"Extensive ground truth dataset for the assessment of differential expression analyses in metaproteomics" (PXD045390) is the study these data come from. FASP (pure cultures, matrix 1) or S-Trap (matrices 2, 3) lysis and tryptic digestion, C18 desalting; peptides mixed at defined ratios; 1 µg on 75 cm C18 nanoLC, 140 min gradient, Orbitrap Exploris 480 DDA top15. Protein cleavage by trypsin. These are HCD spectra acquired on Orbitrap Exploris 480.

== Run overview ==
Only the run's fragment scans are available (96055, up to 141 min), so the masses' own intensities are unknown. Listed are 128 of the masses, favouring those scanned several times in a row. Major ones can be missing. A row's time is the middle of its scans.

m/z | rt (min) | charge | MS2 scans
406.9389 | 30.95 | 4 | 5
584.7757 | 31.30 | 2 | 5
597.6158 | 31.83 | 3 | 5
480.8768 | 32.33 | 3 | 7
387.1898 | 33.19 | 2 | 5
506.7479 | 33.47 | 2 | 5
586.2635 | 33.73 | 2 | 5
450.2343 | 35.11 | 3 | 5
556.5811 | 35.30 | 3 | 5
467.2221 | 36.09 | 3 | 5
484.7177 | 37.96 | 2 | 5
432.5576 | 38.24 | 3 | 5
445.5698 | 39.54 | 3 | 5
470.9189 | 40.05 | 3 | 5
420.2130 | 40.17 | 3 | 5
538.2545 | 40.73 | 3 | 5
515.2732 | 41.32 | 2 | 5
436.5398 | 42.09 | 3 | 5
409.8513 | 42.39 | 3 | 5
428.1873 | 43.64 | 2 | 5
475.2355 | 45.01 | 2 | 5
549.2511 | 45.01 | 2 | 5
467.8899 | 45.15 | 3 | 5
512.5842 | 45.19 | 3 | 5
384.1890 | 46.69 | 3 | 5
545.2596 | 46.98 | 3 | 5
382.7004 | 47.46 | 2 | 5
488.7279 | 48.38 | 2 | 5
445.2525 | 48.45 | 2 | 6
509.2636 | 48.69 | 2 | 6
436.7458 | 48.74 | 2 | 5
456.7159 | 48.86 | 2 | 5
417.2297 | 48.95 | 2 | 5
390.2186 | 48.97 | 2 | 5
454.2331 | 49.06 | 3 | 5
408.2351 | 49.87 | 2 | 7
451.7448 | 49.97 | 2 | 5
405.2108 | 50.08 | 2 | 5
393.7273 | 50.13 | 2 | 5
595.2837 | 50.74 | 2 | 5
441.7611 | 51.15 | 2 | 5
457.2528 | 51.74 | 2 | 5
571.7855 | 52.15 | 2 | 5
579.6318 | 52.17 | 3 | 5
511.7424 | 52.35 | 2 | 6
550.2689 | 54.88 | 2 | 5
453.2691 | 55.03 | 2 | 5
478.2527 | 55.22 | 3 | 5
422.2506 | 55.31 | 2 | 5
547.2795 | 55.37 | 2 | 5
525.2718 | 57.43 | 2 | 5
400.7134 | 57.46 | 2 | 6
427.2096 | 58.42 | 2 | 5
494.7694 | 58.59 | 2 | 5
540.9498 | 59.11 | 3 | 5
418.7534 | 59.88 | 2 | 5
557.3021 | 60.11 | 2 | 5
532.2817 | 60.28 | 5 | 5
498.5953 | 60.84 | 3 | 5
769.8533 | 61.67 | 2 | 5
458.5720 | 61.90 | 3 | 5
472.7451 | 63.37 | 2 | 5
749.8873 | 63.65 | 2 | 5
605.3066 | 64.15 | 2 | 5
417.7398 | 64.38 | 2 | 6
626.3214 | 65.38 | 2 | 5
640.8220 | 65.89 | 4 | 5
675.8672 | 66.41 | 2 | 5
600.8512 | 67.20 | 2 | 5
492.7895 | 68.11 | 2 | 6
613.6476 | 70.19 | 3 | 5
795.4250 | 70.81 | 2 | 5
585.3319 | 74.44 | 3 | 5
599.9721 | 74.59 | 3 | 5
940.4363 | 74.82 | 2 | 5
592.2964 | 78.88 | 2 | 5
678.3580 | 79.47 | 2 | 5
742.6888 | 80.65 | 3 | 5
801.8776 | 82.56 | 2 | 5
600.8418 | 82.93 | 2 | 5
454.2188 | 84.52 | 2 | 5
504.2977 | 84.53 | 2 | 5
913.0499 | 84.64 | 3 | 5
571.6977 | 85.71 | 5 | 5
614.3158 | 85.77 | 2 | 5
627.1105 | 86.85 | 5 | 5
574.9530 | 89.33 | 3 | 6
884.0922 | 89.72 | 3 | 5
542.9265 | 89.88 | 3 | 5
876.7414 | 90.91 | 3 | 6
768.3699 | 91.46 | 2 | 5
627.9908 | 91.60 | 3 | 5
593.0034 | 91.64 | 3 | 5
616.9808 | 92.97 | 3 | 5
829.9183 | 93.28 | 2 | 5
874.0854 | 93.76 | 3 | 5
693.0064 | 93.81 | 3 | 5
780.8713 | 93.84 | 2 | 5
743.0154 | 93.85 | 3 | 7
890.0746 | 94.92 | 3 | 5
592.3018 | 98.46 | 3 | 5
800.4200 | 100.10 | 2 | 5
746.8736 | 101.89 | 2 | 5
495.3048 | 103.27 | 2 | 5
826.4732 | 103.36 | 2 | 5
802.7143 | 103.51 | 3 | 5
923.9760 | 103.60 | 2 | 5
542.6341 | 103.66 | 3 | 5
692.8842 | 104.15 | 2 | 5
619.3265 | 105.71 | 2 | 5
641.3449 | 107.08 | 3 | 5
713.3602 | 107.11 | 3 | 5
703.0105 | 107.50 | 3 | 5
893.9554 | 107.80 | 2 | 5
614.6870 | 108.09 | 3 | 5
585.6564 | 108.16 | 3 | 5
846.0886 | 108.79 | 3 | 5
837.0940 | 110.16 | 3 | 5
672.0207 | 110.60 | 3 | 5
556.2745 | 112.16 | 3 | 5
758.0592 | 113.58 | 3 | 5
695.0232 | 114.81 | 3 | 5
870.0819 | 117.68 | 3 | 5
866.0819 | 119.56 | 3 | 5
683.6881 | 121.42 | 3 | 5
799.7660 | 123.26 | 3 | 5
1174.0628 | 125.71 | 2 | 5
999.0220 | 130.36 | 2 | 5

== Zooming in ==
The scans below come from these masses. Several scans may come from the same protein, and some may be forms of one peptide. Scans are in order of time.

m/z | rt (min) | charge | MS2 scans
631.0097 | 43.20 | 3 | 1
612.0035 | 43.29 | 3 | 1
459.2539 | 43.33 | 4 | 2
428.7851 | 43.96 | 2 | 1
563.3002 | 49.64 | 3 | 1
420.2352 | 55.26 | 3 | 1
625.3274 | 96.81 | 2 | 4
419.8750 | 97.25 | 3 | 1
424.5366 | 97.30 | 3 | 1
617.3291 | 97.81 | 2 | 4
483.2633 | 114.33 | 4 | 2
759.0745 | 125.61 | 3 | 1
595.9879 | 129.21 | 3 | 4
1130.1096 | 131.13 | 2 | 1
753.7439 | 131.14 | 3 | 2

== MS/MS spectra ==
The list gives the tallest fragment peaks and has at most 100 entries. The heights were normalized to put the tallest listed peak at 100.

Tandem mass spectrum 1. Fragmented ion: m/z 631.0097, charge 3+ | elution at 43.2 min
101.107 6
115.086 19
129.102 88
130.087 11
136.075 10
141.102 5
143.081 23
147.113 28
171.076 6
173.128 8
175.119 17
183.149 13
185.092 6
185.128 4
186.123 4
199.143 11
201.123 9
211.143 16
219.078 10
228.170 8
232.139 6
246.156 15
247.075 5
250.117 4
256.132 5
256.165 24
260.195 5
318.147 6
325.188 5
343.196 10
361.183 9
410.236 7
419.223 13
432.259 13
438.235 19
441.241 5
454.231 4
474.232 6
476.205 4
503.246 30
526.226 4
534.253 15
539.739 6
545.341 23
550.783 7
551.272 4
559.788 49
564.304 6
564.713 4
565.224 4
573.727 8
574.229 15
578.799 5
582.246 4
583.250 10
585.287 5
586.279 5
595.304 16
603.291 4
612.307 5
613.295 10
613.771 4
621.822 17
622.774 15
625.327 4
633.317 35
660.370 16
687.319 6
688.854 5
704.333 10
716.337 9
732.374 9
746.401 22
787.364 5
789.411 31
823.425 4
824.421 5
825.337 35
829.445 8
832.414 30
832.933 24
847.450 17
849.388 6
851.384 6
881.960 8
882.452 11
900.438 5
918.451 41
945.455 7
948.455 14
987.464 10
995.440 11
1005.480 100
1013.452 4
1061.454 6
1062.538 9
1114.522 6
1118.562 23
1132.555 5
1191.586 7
Ion assignments: y1 +K = 147.11, y5 = 419.22, y6 +D = 534.25, y7 +V = 633.32, y8 +I = 746.40, y9 +T = 847.45, y11 +NT = 1062.54, y12 +E = 1191.59, y13++ +K[+57.0215] = 688.85, y14++ +S = 732.37, y17++ +VSI = 881.96, b2 +KV = 228.17, y1-H2O = 129.10, y1-NH3 = 130.09, y2-NH3 = 201.12, y9-H2O = 829.45, y16-H2O++ = 823.43, b2-NH3 = 211.14, b10-H2O++ = 564.30, a1 = 101.11, precursor-NH3+++ = 625.33
Putative peptide: KVSISK[+57.0215]ENTTIVDGSGAK - probable

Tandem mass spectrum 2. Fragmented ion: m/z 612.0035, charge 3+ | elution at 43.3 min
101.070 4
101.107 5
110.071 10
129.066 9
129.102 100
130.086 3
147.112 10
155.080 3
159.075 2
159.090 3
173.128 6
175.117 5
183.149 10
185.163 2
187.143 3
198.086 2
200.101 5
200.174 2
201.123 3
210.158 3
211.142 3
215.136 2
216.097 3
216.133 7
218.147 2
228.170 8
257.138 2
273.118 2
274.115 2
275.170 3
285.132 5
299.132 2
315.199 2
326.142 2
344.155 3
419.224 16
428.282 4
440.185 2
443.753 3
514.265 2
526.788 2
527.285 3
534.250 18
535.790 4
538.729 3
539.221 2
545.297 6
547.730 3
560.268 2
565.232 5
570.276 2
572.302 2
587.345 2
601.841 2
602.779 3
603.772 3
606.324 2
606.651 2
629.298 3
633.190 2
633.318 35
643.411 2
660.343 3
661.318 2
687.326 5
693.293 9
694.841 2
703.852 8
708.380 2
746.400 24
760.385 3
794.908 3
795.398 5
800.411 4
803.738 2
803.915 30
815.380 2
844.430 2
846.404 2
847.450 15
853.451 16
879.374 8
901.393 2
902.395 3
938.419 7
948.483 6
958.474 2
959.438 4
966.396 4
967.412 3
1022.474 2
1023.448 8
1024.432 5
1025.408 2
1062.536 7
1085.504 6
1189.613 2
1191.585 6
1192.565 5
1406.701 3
Relative to scan 1, the neutral mass is about 57.02 Da lighter. The peaks in common include scan 1's y1, y5, y6, y7, y8, y9, y11 and y12. Moved by the same mass, divided by the ion's charge: that scan's y13++ to 660.34, y14++ to 703.85, y17++ to 853.45.
Ion assignments: y1 +K = 147.11, y2 +A = 218.15, y3 +G = 275.17, y5 +GS = 419.22, y6 +D = 534.25, y7 +V = 633.32, y8 +I = 746.40, y9 +T = 847.45, y10 +T = 948.48, y11 +N = 1062.54, y12 +E = 1191.59, y13++ +K = 660.34, y14 +S = 1406.70, y14++ = 703.85, y16++ +SI = 803.92, y17++ +V = 853.45, b2 +KV = 228.17, b3 +S = 315.20, b4 +I = 428.28, b6 +SK = 643.41, b8++ +EN = 443.75, b13++ = 708.38, b17++ = 844.43, y1-H2O = 129.10, y1-NH3 = 130.09, y2-NH3 = 201.12, y14-H2O++ = 694.84, y16-H2O++ = 794.91, y16-NH3++ = 795.40, b2-H2O = 210.16, b2-NH3 = 211.14, b10-H2O++ = 535.79, b16-NH3++ = 800.41, a1 = 101.11, a2 = 200.17, precursor-NH3+++ = 606.32, int(TI-CO) = 187.14, int(NT-H2O) = 198.09, int(TI) = 215.14, int(NT) = 216.10, int(SK) = 216.13, int(GSGA) = 273.12
Putative peptide: KVSISKENTTIVDGSGAK - secure
Likely co-fragmented peptide: GAAGSWQM[+15.9949]ENR (2+), giving b2 = 129.07, y1 = 175.12, b3 = 200.10, b5 = 344.16, y5 = 693.29, y6 = 879.37

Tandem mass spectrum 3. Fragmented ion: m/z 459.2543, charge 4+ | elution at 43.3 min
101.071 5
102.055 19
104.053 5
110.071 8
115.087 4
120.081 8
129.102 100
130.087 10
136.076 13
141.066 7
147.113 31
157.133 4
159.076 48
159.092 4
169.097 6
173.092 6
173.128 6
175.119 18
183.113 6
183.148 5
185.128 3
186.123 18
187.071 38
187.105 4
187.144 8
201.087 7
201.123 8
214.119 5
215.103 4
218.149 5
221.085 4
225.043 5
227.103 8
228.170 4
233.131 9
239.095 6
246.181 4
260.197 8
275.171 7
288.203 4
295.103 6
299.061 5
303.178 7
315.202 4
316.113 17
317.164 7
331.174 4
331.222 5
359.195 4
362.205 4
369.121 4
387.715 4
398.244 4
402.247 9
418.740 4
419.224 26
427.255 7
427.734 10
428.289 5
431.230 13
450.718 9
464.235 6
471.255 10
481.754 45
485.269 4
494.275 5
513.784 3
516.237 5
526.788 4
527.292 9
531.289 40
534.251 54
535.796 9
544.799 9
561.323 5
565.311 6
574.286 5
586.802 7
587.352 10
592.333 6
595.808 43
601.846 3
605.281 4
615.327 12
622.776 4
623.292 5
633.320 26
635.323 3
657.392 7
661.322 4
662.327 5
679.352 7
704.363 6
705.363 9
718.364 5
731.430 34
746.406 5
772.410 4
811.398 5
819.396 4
Same neutral mass as scan 2, at another charge and at about the same time. The peaks in common include that scan's b4, y1, y2, y3, y5, y6, y7 and y8.
Ion assignments: y1 +K = 147.11, y2 +A = 218.15, y3 +G = 275.17, y4 +S = 362.21, y5 +G = 419.22, y6 +D = 534.25, y7 +V = 633.32, y7++ = 317.16, y8 +I = 746.41, b2 +KV = 228.17, b3 +S = 315.20, b4 +I = 428.29, b9++ = 494.28, b10++ +T = 544.80, y1-H2O = 129.10, y1-NH3 = 130.09, y2-NH3 = 201.12, y4-NH3++ = 173.09, y6-H2O = 516.24, b9-H2O++ = 485.27, b10-H2O++ = 535.80, b11-H2O++ = 592.33, imm(E) = 102.06
Putative peptide: KVSISKENTTIVDGSGAK - secure
Likely co-fragmented peptide: KDQVPENYVQR (3+), giving y1 = 175.12, y2 = 303.18, y3 = 402.25, b4 = 471.26, y4 = 565.31, y5 = 679.35, b7 = 811.40

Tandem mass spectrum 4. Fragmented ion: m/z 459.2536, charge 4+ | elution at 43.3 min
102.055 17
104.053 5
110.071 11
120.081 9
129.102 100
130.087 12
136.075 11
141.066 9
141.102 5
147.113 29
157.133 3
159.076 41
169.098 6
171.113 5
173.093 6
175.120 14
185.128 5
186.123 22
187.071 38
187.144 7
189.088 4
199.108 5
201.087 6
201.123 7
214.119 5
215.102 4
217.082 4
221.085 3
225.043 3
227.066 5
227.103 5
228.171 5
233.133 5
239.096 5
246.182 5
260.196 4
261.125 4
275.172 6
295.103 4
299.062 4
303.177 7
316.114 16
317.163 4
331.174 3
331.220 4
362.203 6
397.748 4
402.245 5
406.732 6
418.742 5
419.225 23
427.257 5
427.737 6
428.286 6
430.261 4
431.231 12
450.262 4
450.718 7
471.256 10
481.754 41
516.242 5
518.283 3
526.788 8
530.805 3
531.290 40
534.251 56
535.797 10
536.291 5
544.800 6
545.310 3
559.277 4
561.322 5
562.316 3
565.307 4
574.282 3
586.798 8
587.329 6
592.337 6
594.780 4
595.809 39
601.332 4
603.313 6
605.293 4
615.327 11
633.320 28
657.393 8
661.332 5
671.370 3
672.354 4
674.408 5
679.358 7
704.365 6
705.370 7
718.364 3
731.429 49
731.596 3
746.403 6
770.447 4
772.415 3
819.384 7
The same precursor as scan 3 and at about the same time. Recurring here: scan 3's y1, y3, y4, y5, y6, y7, y7++ and y8.
Ion assignments: y1 +K = 147.11, y3 +GA = 275.17, y4 +S = 362.20, y5 +G = 419.23, y6 +D = 534.25, y7 +V = 633.32, y7++ = 317.16, y8 +I = 746.40, b2 +KV = 228.17, b4 +SI = 428.29, b10++ = 544.80, y1-H2O = 129.10, y1-NH3 = 130.09, y2-NH3 = 201.12, y4-NH3++ = 173.09, y6-H2O = 516.24, b10-H2O++ = 535.80, b11-H2O++ = 592.34, imm(E) = 102.06
Putative peptide: KVSISKENTTIVDGSGAK - secure

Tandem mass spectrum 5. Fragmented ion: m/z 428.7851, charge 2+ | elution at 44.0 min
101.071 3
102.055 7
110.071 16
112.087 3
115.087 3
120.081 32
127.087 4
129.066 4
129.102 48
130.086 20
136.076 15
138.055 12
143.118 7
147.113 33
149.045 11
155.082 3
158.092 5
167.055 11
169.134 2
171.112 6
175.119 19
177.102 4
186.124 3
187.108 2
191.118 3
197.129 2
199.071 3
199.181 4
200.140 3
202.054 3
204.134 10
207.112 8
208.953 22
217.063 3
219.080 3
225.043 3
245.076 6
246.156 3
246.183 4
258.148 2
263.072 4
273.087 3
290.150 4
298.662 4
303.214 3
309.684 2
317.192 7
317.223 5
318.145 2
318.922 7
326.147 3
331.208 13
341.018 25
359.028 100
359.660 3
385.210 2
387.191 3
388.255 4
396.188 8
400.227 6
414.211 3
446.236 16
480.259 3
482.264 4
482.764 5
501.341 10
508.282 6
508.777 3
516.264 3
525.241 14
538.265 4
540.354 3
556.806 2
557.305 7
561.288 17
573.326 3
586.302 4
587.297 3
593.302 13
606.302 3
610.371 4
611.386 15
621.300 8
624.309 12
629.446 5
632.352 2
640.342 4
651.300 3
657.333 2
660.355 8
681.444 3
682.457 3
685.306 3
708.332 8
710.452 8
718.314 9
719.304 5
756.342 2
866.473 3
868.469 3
Ion assignments: y1 +K = 147.11, y2 +V = 246.18, y3 +A = 317.22, y4 +A = 388.26, y5 +I = 501.34, y6 +K = 629.45, b6 = 540.35, b7 +A = 611.39, b8 +V = 710.45, y1-H2O = 129.10, y1-NH3 = 130.09, a3 = 200.14
Putative peptide: GGLKIAAVK - probable
Likely co-fragmented peptide: M[+15.9949]DFEAAR (2+), giving y1 = 175.12, y2 = 246.16, b2 = 263.07, y3 = 317.19, y4 = 446.24, y5 = 593.30, y6 = 708.33

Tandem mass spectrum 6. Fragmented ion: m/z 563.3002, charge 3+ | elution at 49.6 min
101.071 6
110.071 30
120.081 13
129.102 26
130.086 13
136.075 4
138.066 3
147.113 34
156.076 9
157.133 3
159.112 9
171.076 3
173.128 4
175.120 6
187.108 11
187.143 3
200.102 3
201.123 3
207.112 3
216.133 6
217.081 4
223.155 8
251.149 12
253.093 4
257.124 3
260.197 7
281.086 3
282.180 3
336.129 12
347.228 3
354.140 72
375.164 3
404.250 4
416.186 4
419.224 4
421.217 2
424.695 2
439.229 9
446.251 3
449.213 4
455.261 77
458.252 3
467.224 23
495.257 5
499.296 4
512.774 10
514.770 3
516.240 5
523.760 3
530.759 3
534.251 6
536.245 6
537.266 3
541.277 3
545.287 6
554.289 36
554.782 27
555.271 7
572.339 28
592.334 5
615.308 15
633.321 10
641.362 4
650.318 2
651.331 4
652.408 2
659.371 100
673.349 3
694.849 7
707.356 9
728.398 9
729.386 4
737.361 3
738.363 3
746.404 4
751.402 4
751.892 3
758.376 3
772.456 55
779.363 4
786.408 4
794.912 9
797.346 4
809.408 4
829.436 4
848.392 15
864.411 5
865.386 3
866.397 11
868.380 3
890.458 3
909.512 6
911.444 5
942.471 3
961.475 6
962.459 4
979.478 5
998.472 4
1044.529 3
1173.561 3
Against scan 4, this peptide measures about 146.11 Da lighter. The peaks in common include that scan's y1, y5, y6, y7 and y8.
Ion assignments: y1 +K = 147.11, y5 = 419.22, y6 +D = 534.25, y7 +V = 633.32, y8 +I = 746.40, y9 +T[-18.0106] = 829.44, y11 +NT = 1044.53, y12 +E = 1173.56, y13++ +K = 651.33, y14++ +S = 694.85, y15++ +I = 751.40, y16++ +S = 794.91, b2 +VS = 187.11, b9 = 942.47, b14++ = 707.36, y1-H2O = 129.10, y1-NH3 = 130.09, y2-NH3 = 201.12, y6-H2O = 516.24, y7-H2O = 615.31, y8-H2O = 728.40, y8-NH3 = 729.39, y16-NH3++ = 786.41, b3-H2O = 282.18, b8-H2O++ = 421.22, a2 = 159.11
Putative peptide: VSISKENTT[-18.0106]IVDGSGAK - favoured; else VSISKENT[-18.0106]TIVDGSGAK - outside chance

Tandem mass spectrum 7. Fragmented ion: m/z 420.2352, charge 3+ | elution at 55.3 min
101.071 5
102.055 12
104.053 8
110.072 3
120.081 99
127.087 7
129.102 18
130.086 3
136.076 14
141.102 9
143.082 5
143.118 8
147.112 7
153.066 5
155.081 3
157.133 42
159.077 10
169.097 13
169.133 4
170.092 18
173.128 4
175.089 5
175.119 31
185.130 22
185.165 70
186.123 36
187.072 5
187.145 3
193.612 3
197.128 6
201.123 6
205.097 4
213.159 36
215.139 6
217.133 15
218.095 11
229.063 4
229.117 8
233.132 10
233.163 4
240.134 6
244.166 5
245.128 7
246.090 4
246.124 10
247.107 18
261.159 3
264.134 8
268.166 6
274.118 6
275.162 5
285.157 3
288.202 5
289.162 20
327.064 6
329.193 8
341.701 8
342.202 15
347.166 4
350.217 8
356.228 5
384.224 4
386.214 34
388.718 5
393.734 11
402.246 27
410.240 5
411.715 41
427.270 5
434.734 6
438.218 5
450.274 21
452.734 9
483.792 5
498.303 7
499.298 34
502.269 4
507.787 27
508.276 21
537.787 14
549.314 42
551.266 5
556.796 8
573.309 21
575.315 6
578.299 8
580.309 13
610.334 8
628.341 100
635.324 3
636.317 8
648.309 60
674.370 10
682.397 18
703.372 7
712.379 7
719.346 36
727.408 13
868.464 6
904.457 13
Ion assignments: y1 +R = 175.12, y3 +GD = 347.17, y6 +PGF = 648.31, y7 +A = 719.35, y8 +K[+57.0215] = 904.46, y8++ = 452.73, y9++ +V = 502.27, y10++ +A = 537.79, y11++ +A = 573.31, b2 +IA = 185.13, a2 = 157.13, int(AVK[+57.0215]) = 356.23, imm(F) = 120.08
Putative peptide: IAAVK[+57.0215]APGFGDR - probable

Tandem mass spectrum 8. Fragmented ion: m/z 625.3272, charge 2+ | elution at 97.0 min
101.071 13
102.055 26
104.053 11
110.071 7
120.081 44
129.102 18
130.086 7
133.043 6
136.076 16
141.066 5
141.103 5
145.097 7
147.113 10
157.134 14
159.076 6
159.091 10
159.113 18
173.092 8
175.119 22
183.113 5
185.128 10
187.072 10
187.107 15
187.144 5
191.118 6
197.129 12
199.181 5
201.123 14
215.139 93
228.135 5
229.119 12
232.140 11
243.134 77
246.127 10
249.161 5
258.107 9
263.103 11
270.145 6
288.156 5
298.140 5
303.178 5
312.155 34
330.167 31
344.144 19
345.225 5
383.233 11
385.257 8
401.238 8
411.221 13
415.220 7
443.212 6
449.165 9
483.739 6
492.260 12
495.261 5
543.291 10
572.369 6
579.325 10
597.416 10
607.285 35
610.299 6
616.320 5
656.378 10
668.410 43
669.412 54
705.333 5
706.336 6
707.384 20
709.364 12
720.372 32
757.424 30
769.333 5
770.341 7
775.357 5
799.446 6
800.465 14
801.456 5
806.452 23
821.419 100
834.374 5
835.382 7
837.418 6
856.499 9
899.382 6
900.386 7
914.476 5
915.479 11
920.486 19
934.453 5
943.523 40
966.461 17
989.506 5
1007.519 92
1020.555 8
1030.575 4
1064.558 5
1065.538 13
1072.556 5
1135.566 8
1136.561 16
Ion assignments: y1 +R = 175.12, y2 +G = 232.14, y3 +L = 345.23, y4 +M[+15.9949] = 492.26, y5 +D = 607.29, y6 +L = 720.37, y7 +T = 821.42, y8 +V = 920.49, y9 +S = 1007.52, y10 +E = 1136.56, b2 +LE = 243.13, b3 +S = 330.17, y5-CH4SO = 543.29, y7-CH4SO = 757.42, y9-CH4SO = 943.52, y9-H2O = 989.51, y9-H2O++ = 495.26, b3-H2O = 312.16, b4-H2O = 411.22, a2 = 215.14, precursor-H2O++ = 616.32, int(SV-CO) = 159.11, int(VT-H2O) = 183.11, int(SV) = 187.11, int(VT) = 201.12, int(LD) = 229.12, int(SVT-H2O) = 270.15, int(SVT) = 288.16, int(SVTL) = 401.24, imm(E) = 102.06, imm(M) = 104.05
Putative peptide: LESVTLDM[+15.9949]LGR - secure

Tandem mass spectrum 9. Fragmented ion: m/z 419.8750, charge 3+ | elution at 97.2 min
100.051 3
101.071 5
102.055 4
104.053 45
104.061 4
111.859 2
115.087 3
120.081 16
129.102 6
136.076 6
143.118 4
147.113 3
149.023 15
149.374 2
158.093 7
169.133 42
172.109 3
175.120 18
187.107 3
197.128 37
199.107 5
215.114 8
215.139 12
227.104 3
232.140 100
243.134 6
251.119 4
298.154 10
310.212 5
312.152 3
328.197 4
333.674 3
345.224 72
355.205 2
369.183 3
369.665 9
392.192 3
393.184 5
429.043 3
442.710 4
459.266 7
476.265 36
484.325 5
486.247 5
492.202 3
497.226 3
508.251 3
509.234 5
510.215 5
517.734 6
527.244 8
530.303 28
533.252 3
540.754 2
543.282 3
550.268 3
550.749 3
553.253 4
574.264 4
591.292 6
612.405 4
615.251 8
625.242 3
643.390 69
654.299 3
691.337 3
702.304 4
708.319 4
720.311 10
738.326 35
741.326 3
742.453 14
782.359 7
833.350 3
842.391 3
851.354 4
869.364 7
Compared with scan 8, the neutral mass is about 7.96 Da heavier. Recurring here: that scan's b2, y1, y2 and y3. Moved by the same mass: scan 8's y5 to 615.25.
Ion assignments: y1 +R = 175.12, y2 +G = 232.14, y3 +L = 345.22, y4 +M = 476.27, y5 +D[+23.9581] = 615.25, y9++ = 508.25, b2 +LE = 243.13, b7 = 782.36, y1-NH3 = 158.09, y2-NH3 = 215.11, y3-NH3 = 328.20, b3-H2O = 312.15, a2 = 215.14, int(SV) = 187.11, imm(E) = 102.06, imm(M) = 104.05
Putative peptide: LESVTLDMLGR + an aluminium ion in place of three protons (+23.958 Da) (site open) - probable

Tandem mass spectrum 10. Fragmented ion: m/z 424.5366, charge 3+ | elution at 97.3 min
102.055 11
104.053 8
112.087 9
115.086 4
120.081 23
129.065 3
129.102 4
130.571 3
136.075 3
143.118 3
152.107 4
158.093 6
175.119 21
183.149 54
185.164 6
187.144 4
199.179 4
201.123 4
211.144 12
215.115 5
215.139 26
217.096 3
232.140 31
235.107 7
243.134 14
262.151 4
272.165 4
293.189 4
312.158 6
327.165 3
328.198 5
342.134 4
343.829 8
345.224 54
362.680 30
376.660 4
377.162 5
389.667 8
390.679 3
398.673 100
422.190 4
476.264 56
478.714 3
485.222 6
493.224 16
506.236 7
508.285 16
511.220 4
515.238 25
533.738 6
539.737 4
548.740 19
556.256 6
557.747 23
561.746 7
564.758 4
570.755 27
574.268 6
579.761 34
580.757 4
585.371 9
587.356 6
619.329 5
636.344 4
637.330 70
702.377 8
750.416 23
Against scan 9, the neutral mass is about 13.98 Da heavier. The peaks in common include that scan's b2, y1, y2, y3 and y4. Moved by the same mass, divided by the ion's charge: scan 9's y9++ to 515.24.
Ion assignments: y1 +R = 175.12, y2 +G = 232.14, y3 +L = 345.22, y4 +M = 476.26, y7++ +TLD[+37.9469] = 422.19, y9++ +SV = 515.24, y9+++ = 343.83, y10++ +E = 579.76, b2 +LE = 243.13, y1-NH3 = 158.09, y2-NH3 = 215.12, y3-NH3 = 328.20, y9-H2O++ = 506.24, y10-H2O++ = 570.76, b3-H2O = 312.16, a2 = 215.14, imm(E) = 102.06, imm(M) = 104.05, imm(R-NH3) = 112.09
Putative peptide: LESVTLDMLGR plus a calcium ion in place of two protons (+37.947 Da), site not determined - probable

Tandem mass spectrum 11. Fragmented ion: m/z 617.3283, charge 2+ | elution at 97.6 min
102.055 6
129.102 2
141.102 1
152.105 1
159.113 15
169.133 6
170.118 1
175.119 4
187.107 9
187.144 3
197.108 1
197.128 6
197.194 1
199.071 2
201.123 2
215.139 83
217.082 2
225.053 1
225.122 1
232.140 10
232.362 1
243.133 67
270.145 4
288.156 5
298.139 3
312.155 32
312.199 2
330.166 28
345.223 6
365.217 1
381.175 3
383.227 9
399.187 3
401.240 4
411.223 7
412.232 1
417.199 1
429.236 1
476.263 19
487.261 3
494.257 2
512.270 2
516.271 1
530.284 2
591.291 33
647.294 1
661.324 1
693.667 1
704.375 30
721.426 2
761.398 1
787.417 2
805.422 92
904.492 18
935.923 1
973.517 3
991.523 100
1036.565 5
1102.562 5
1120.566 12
Relative to scan 8, the neutral mass is about 16.00 Da lighter. The peaks in common include that scan's b2, b3, y1, y2 and y3. Shifted by that mass: that scan's y4 to 476.26, y5 to 591.29, y6 to 704.38, y7 to 805.42, y8 to 904.49.
Ion assignments: y1 +R = 175.12, y2 +G = 232.14, y3 +L = 345.22, y4 +M = 476.26, y5 +D = 591.29, y6 +L = 704.38, y7 +T = 805.42, y8 +V = 904.49, y9 +S = 991.52, y10 +E = 1120.57, b2 +LE = 243.13, b3 +S = 330.17, b4 +V = 429.24, b5 +T = 530.28, y7-H2O = 787.42, y9-H2O = 973.52, y9-H2O++ = 487.26, y10-H2O = 1102.56, b2-H2O = 225.12, b3-H2O = 312.16, b4-H2O = 411.22, b5-H2O = 512.27, a2 = 215.14, a4 = 401.24, int(SV-CO) = 159.11, int(SV) = 187.11, int(ES-H2O) = 199.07, int(VT) = 201.12, int(ES) = 217.08, int(SVT-H2O) = 270.15, int(SVT) = 288.16, int(ESVT) = 417.20, imm(E) = 102.06
Putative peptide: LESVTLDMLGR - secure

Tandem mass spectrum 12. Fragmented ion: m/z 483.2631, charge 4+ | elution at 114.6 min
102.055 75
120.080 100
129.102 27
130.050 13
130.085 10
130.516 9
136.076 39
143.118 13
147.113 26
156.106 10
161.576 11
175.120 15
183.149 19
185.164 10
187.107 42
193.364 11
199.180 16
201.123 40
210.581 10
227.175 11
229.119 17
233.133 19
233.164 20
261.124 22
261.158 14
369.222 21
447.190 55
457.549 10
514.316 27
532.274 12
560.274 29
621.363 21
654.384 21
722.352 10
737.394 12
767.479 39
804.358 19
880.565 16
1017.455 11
Ion assignments: y1 +K = 147.11, y5 = 654.38, y6 +L = 767.48, y7 +I = 880.57, y8++ +F = 514.32, y10++ +DV = 621.36, b2 +M[+15.9949]I = 261.12, b4 +AD = 447.19, b5 +L = 560.27, b7 +ED = 804.36, y1-H2O = 129.10, y1-NH3 = 130.09, a2 = 233.13, int(IL-CO) = 199.18, int(DL-CO) = 201.12, int(IL) = 227.18, int(DL) = 229.12, int(FI-CO) = 233.16, int(FI) = 261.16, imm(E) = 102.06, imm(F) = 120.08
Putative peptide: M[+15.9949]IADLEDVFILLHEKK - secure

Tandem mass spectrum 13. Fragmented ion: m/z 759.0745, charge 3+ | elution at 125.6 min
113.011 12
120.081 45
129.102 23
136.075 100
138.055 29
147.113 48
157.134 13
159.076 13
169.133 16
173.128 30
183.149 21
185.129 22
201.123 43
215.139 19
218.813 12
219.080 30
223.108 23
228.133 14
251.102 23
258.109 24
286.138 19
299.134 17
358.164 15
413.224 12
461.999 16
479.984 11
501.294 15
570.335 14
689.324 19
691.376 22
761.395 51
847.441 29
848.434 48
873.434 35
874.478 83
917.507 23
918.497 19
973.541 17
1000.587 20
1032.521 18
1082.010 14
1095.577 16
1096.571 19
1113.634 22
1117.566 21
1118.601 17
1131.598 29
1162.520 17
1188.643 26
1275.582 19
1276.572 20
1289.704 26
Ion assignments: y1 +K = 147.11, y7 = 761.40, y8 +I = 874.48, y9 +V = 973.54, y12 +GGT = 1188.64, y13 +T = 1289.70, b2 +AM[+15.9949] = 219.08, b6 = 689.32, b8 +AI = 873.43, y1-H2O = 129.10, y11-H2O = 1113.63, int(DLG) = 286.14
Putative peptide: AM[+15.9949]LEDIAILTGGTVISEDLGIK - probable

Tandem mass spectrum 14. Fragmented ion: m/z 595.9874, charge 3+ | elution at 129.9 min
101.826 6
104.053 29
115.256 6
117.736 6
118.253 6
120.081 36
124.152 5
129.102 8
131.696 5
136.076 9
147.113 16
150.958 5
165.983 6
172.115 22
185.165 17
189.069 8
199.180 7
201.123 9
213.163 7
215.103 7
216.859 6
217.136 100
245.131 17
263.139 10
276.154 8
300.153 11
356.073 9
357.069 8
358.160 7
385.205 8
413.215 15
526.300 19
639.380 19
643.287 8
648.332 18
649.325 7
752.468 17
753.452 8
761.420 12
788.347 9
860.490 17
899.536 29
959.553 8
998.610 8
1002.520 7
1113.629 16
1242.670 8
Ion assignments: y1 +K = 147.11, y2 +E = 276.15, y3 +H = 413.22, y4 +L = 526.30, y5 +L = 639.38, y6 +I = 752.47, y7 +F = 899.54, y8 +V = 998.61, y9 +D = 1113.63, y10 +E = 1242.67, b2 +MI = 245.13, b7 = 788.35, y1-H2O = 129.10, a2 = 217.14, int(DV) = 215.10, int(IAD) = 300.15, int(DLE) = 358.16, imm(M) = 104.05, imm(F) = 120.08
Putative peptide: MIADLEDVFILLHEK - secure

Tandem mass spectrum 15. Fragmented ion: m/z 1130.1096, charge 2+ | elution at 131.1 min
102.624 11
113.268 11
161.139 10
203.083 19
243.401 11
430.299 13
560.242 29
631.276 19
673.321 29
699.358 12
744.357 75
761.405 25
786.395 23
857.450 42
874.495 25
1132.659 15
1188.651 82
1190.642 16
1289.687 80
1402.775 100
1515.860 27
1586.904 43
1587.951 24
Against scan 13, this peptide measures about 16.00 Da lighter. Shared peaks include scan 13's y7, y8, y12 and y13. Moved by the same mass: scan 13's b2 to 203.08, b6 to 673.32, b8 to 857.45.
Ion assignments: y4 = 430.30, y7 +SED = 761.41, y8 +I = 874.50, y12 = 1188.65, y13 +T = 1289.69, y14 +L = 1402.78, y15 +I = 1515.86, y16 +A = 1586.90, b2 +AM = 203.08, b5 +LED = 560.24, b6 +I = 673.32, b7 +A = 744.36, b8 +I = 857.45
Putative peptide: AMLEDIAILTGGTVISEDLGIK - probable

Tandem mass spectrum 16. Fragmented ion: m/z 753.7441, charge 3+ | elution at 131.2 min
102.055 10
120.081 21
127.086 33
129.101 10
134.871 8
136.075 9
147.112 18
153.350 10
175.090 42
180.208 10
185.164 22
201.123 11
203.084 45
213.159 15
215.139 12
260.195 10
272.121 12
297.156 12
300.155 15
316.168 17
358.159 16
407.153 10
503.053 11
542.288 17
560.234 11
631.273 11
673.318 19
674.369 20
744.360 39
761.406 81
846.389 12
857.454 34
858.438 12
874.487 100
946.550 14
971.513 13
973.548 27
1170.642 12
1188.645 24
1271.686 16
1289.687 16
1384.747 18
Same neutral mass as scan 15, at another charge and at about the same time. The peaks in common include scan 15's b5, b6, b7, b8, y7, y8, y12 and y13.
Ion assignments: y1 +K = 147.11, y2 +I = 260.20, y6 = 674.37, y7 +S = 761.41, y8 +I = 874.49, y9 +V = 973.55, y12 +GGT = 1188.65, y13 +T = 1289.69, b2 +AM = 203.08, b3 +L = 316.17, b5 +ED = 560.23, b6 +I = 673.32, b7 +A = 744.36, b8 +I = 857.45, y1-H2O = 129.10, y12-H2O = 1170.64, y13-H2O = 1271.69, y14-H2O = 1384.75, a2 = 175.09, int(VI-CO) = 185.16, int(TV) = 201.12, int(VI) = 213.16, int(LT) = 215.14, int(DIA) = 300.16, int(LED) = 358.16, imm(E) = 102.06
Putative peptide: AMLEDIAILTGGTVISEDLGIK - secure

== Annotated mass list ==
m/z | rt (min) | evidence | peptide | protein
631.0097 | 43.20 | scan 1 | KVSISK[+57.0215]ENTTIVDGSGAK | groEL1 (or a close relative)
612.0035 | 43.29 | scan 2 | KVSISKENTTIVDGSGAK | groEL1 (or a close relative)
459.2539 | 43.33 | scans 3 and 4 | KVSISKENTTIVDGSGAK | groEL1 (or a close relative)
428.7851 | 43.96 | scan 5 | GGLKIAAVK | groEL1 (or a close relative)
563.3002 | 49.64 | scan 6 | VSISKENTT[-18.0106]IVDGSGAK (uncertain) | groEL1 (or a close relative), if the peptide is right
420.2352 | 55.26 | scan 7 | IAAVK[+57.0215]APGFGDR | groEL1 (or a close relative)
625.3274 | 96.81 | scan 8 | LESVTLDM[+15.9949]LGR | groEL1 (or a close relative)
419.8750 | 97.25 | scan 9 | LESVTLDMLGR, carrying an aluminium ion in place of three protons (+23.958 Da) at an undetermined site | groEL1 (or a close relative)
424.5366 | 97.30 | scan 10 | LESVTLDMLGR with a calcium ion in place of two protons (+37.947 Da); the site is not settled | groEL1 (or a close relative)
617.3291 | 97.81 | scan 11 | LESVTLDMLGR | groEL1 (or a close relative)
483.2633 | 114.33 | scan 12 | M[+15.9949]IADLEDVFILLHEKK | groEL1 (or a close relative)
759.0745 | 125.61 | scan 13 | AM[+15.9949]LEDIAILTGGTVISEDLGIK | groEL1 (or a close relative)
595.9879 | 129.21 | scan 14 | MIADLEDVFILLHEK | groEL1 (or a close relative)
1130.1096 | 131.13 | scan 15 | AMLEDIAILTGGTVISEDLGIK | groEL1 (or a close relative)
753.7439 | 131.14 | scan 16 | AMLEDIAILTGGTVISEDLGIK | groEL1 (or a close relative)

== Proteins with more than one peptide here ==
- Scans 1, 2, 3, 4, 5, 7, 8, 9, 10, 11, 12, 13, 14, 15 and 16: 7 peptides of Chaperonin GroEL 1 (groEL1, Q1MKX4, Rhizobium johnstonii). These scans cover residues 211-226, 269-284, 287-319 and 322-339 of its 547 residues. Each could also come from a close relative. Scan 6 may belong here too.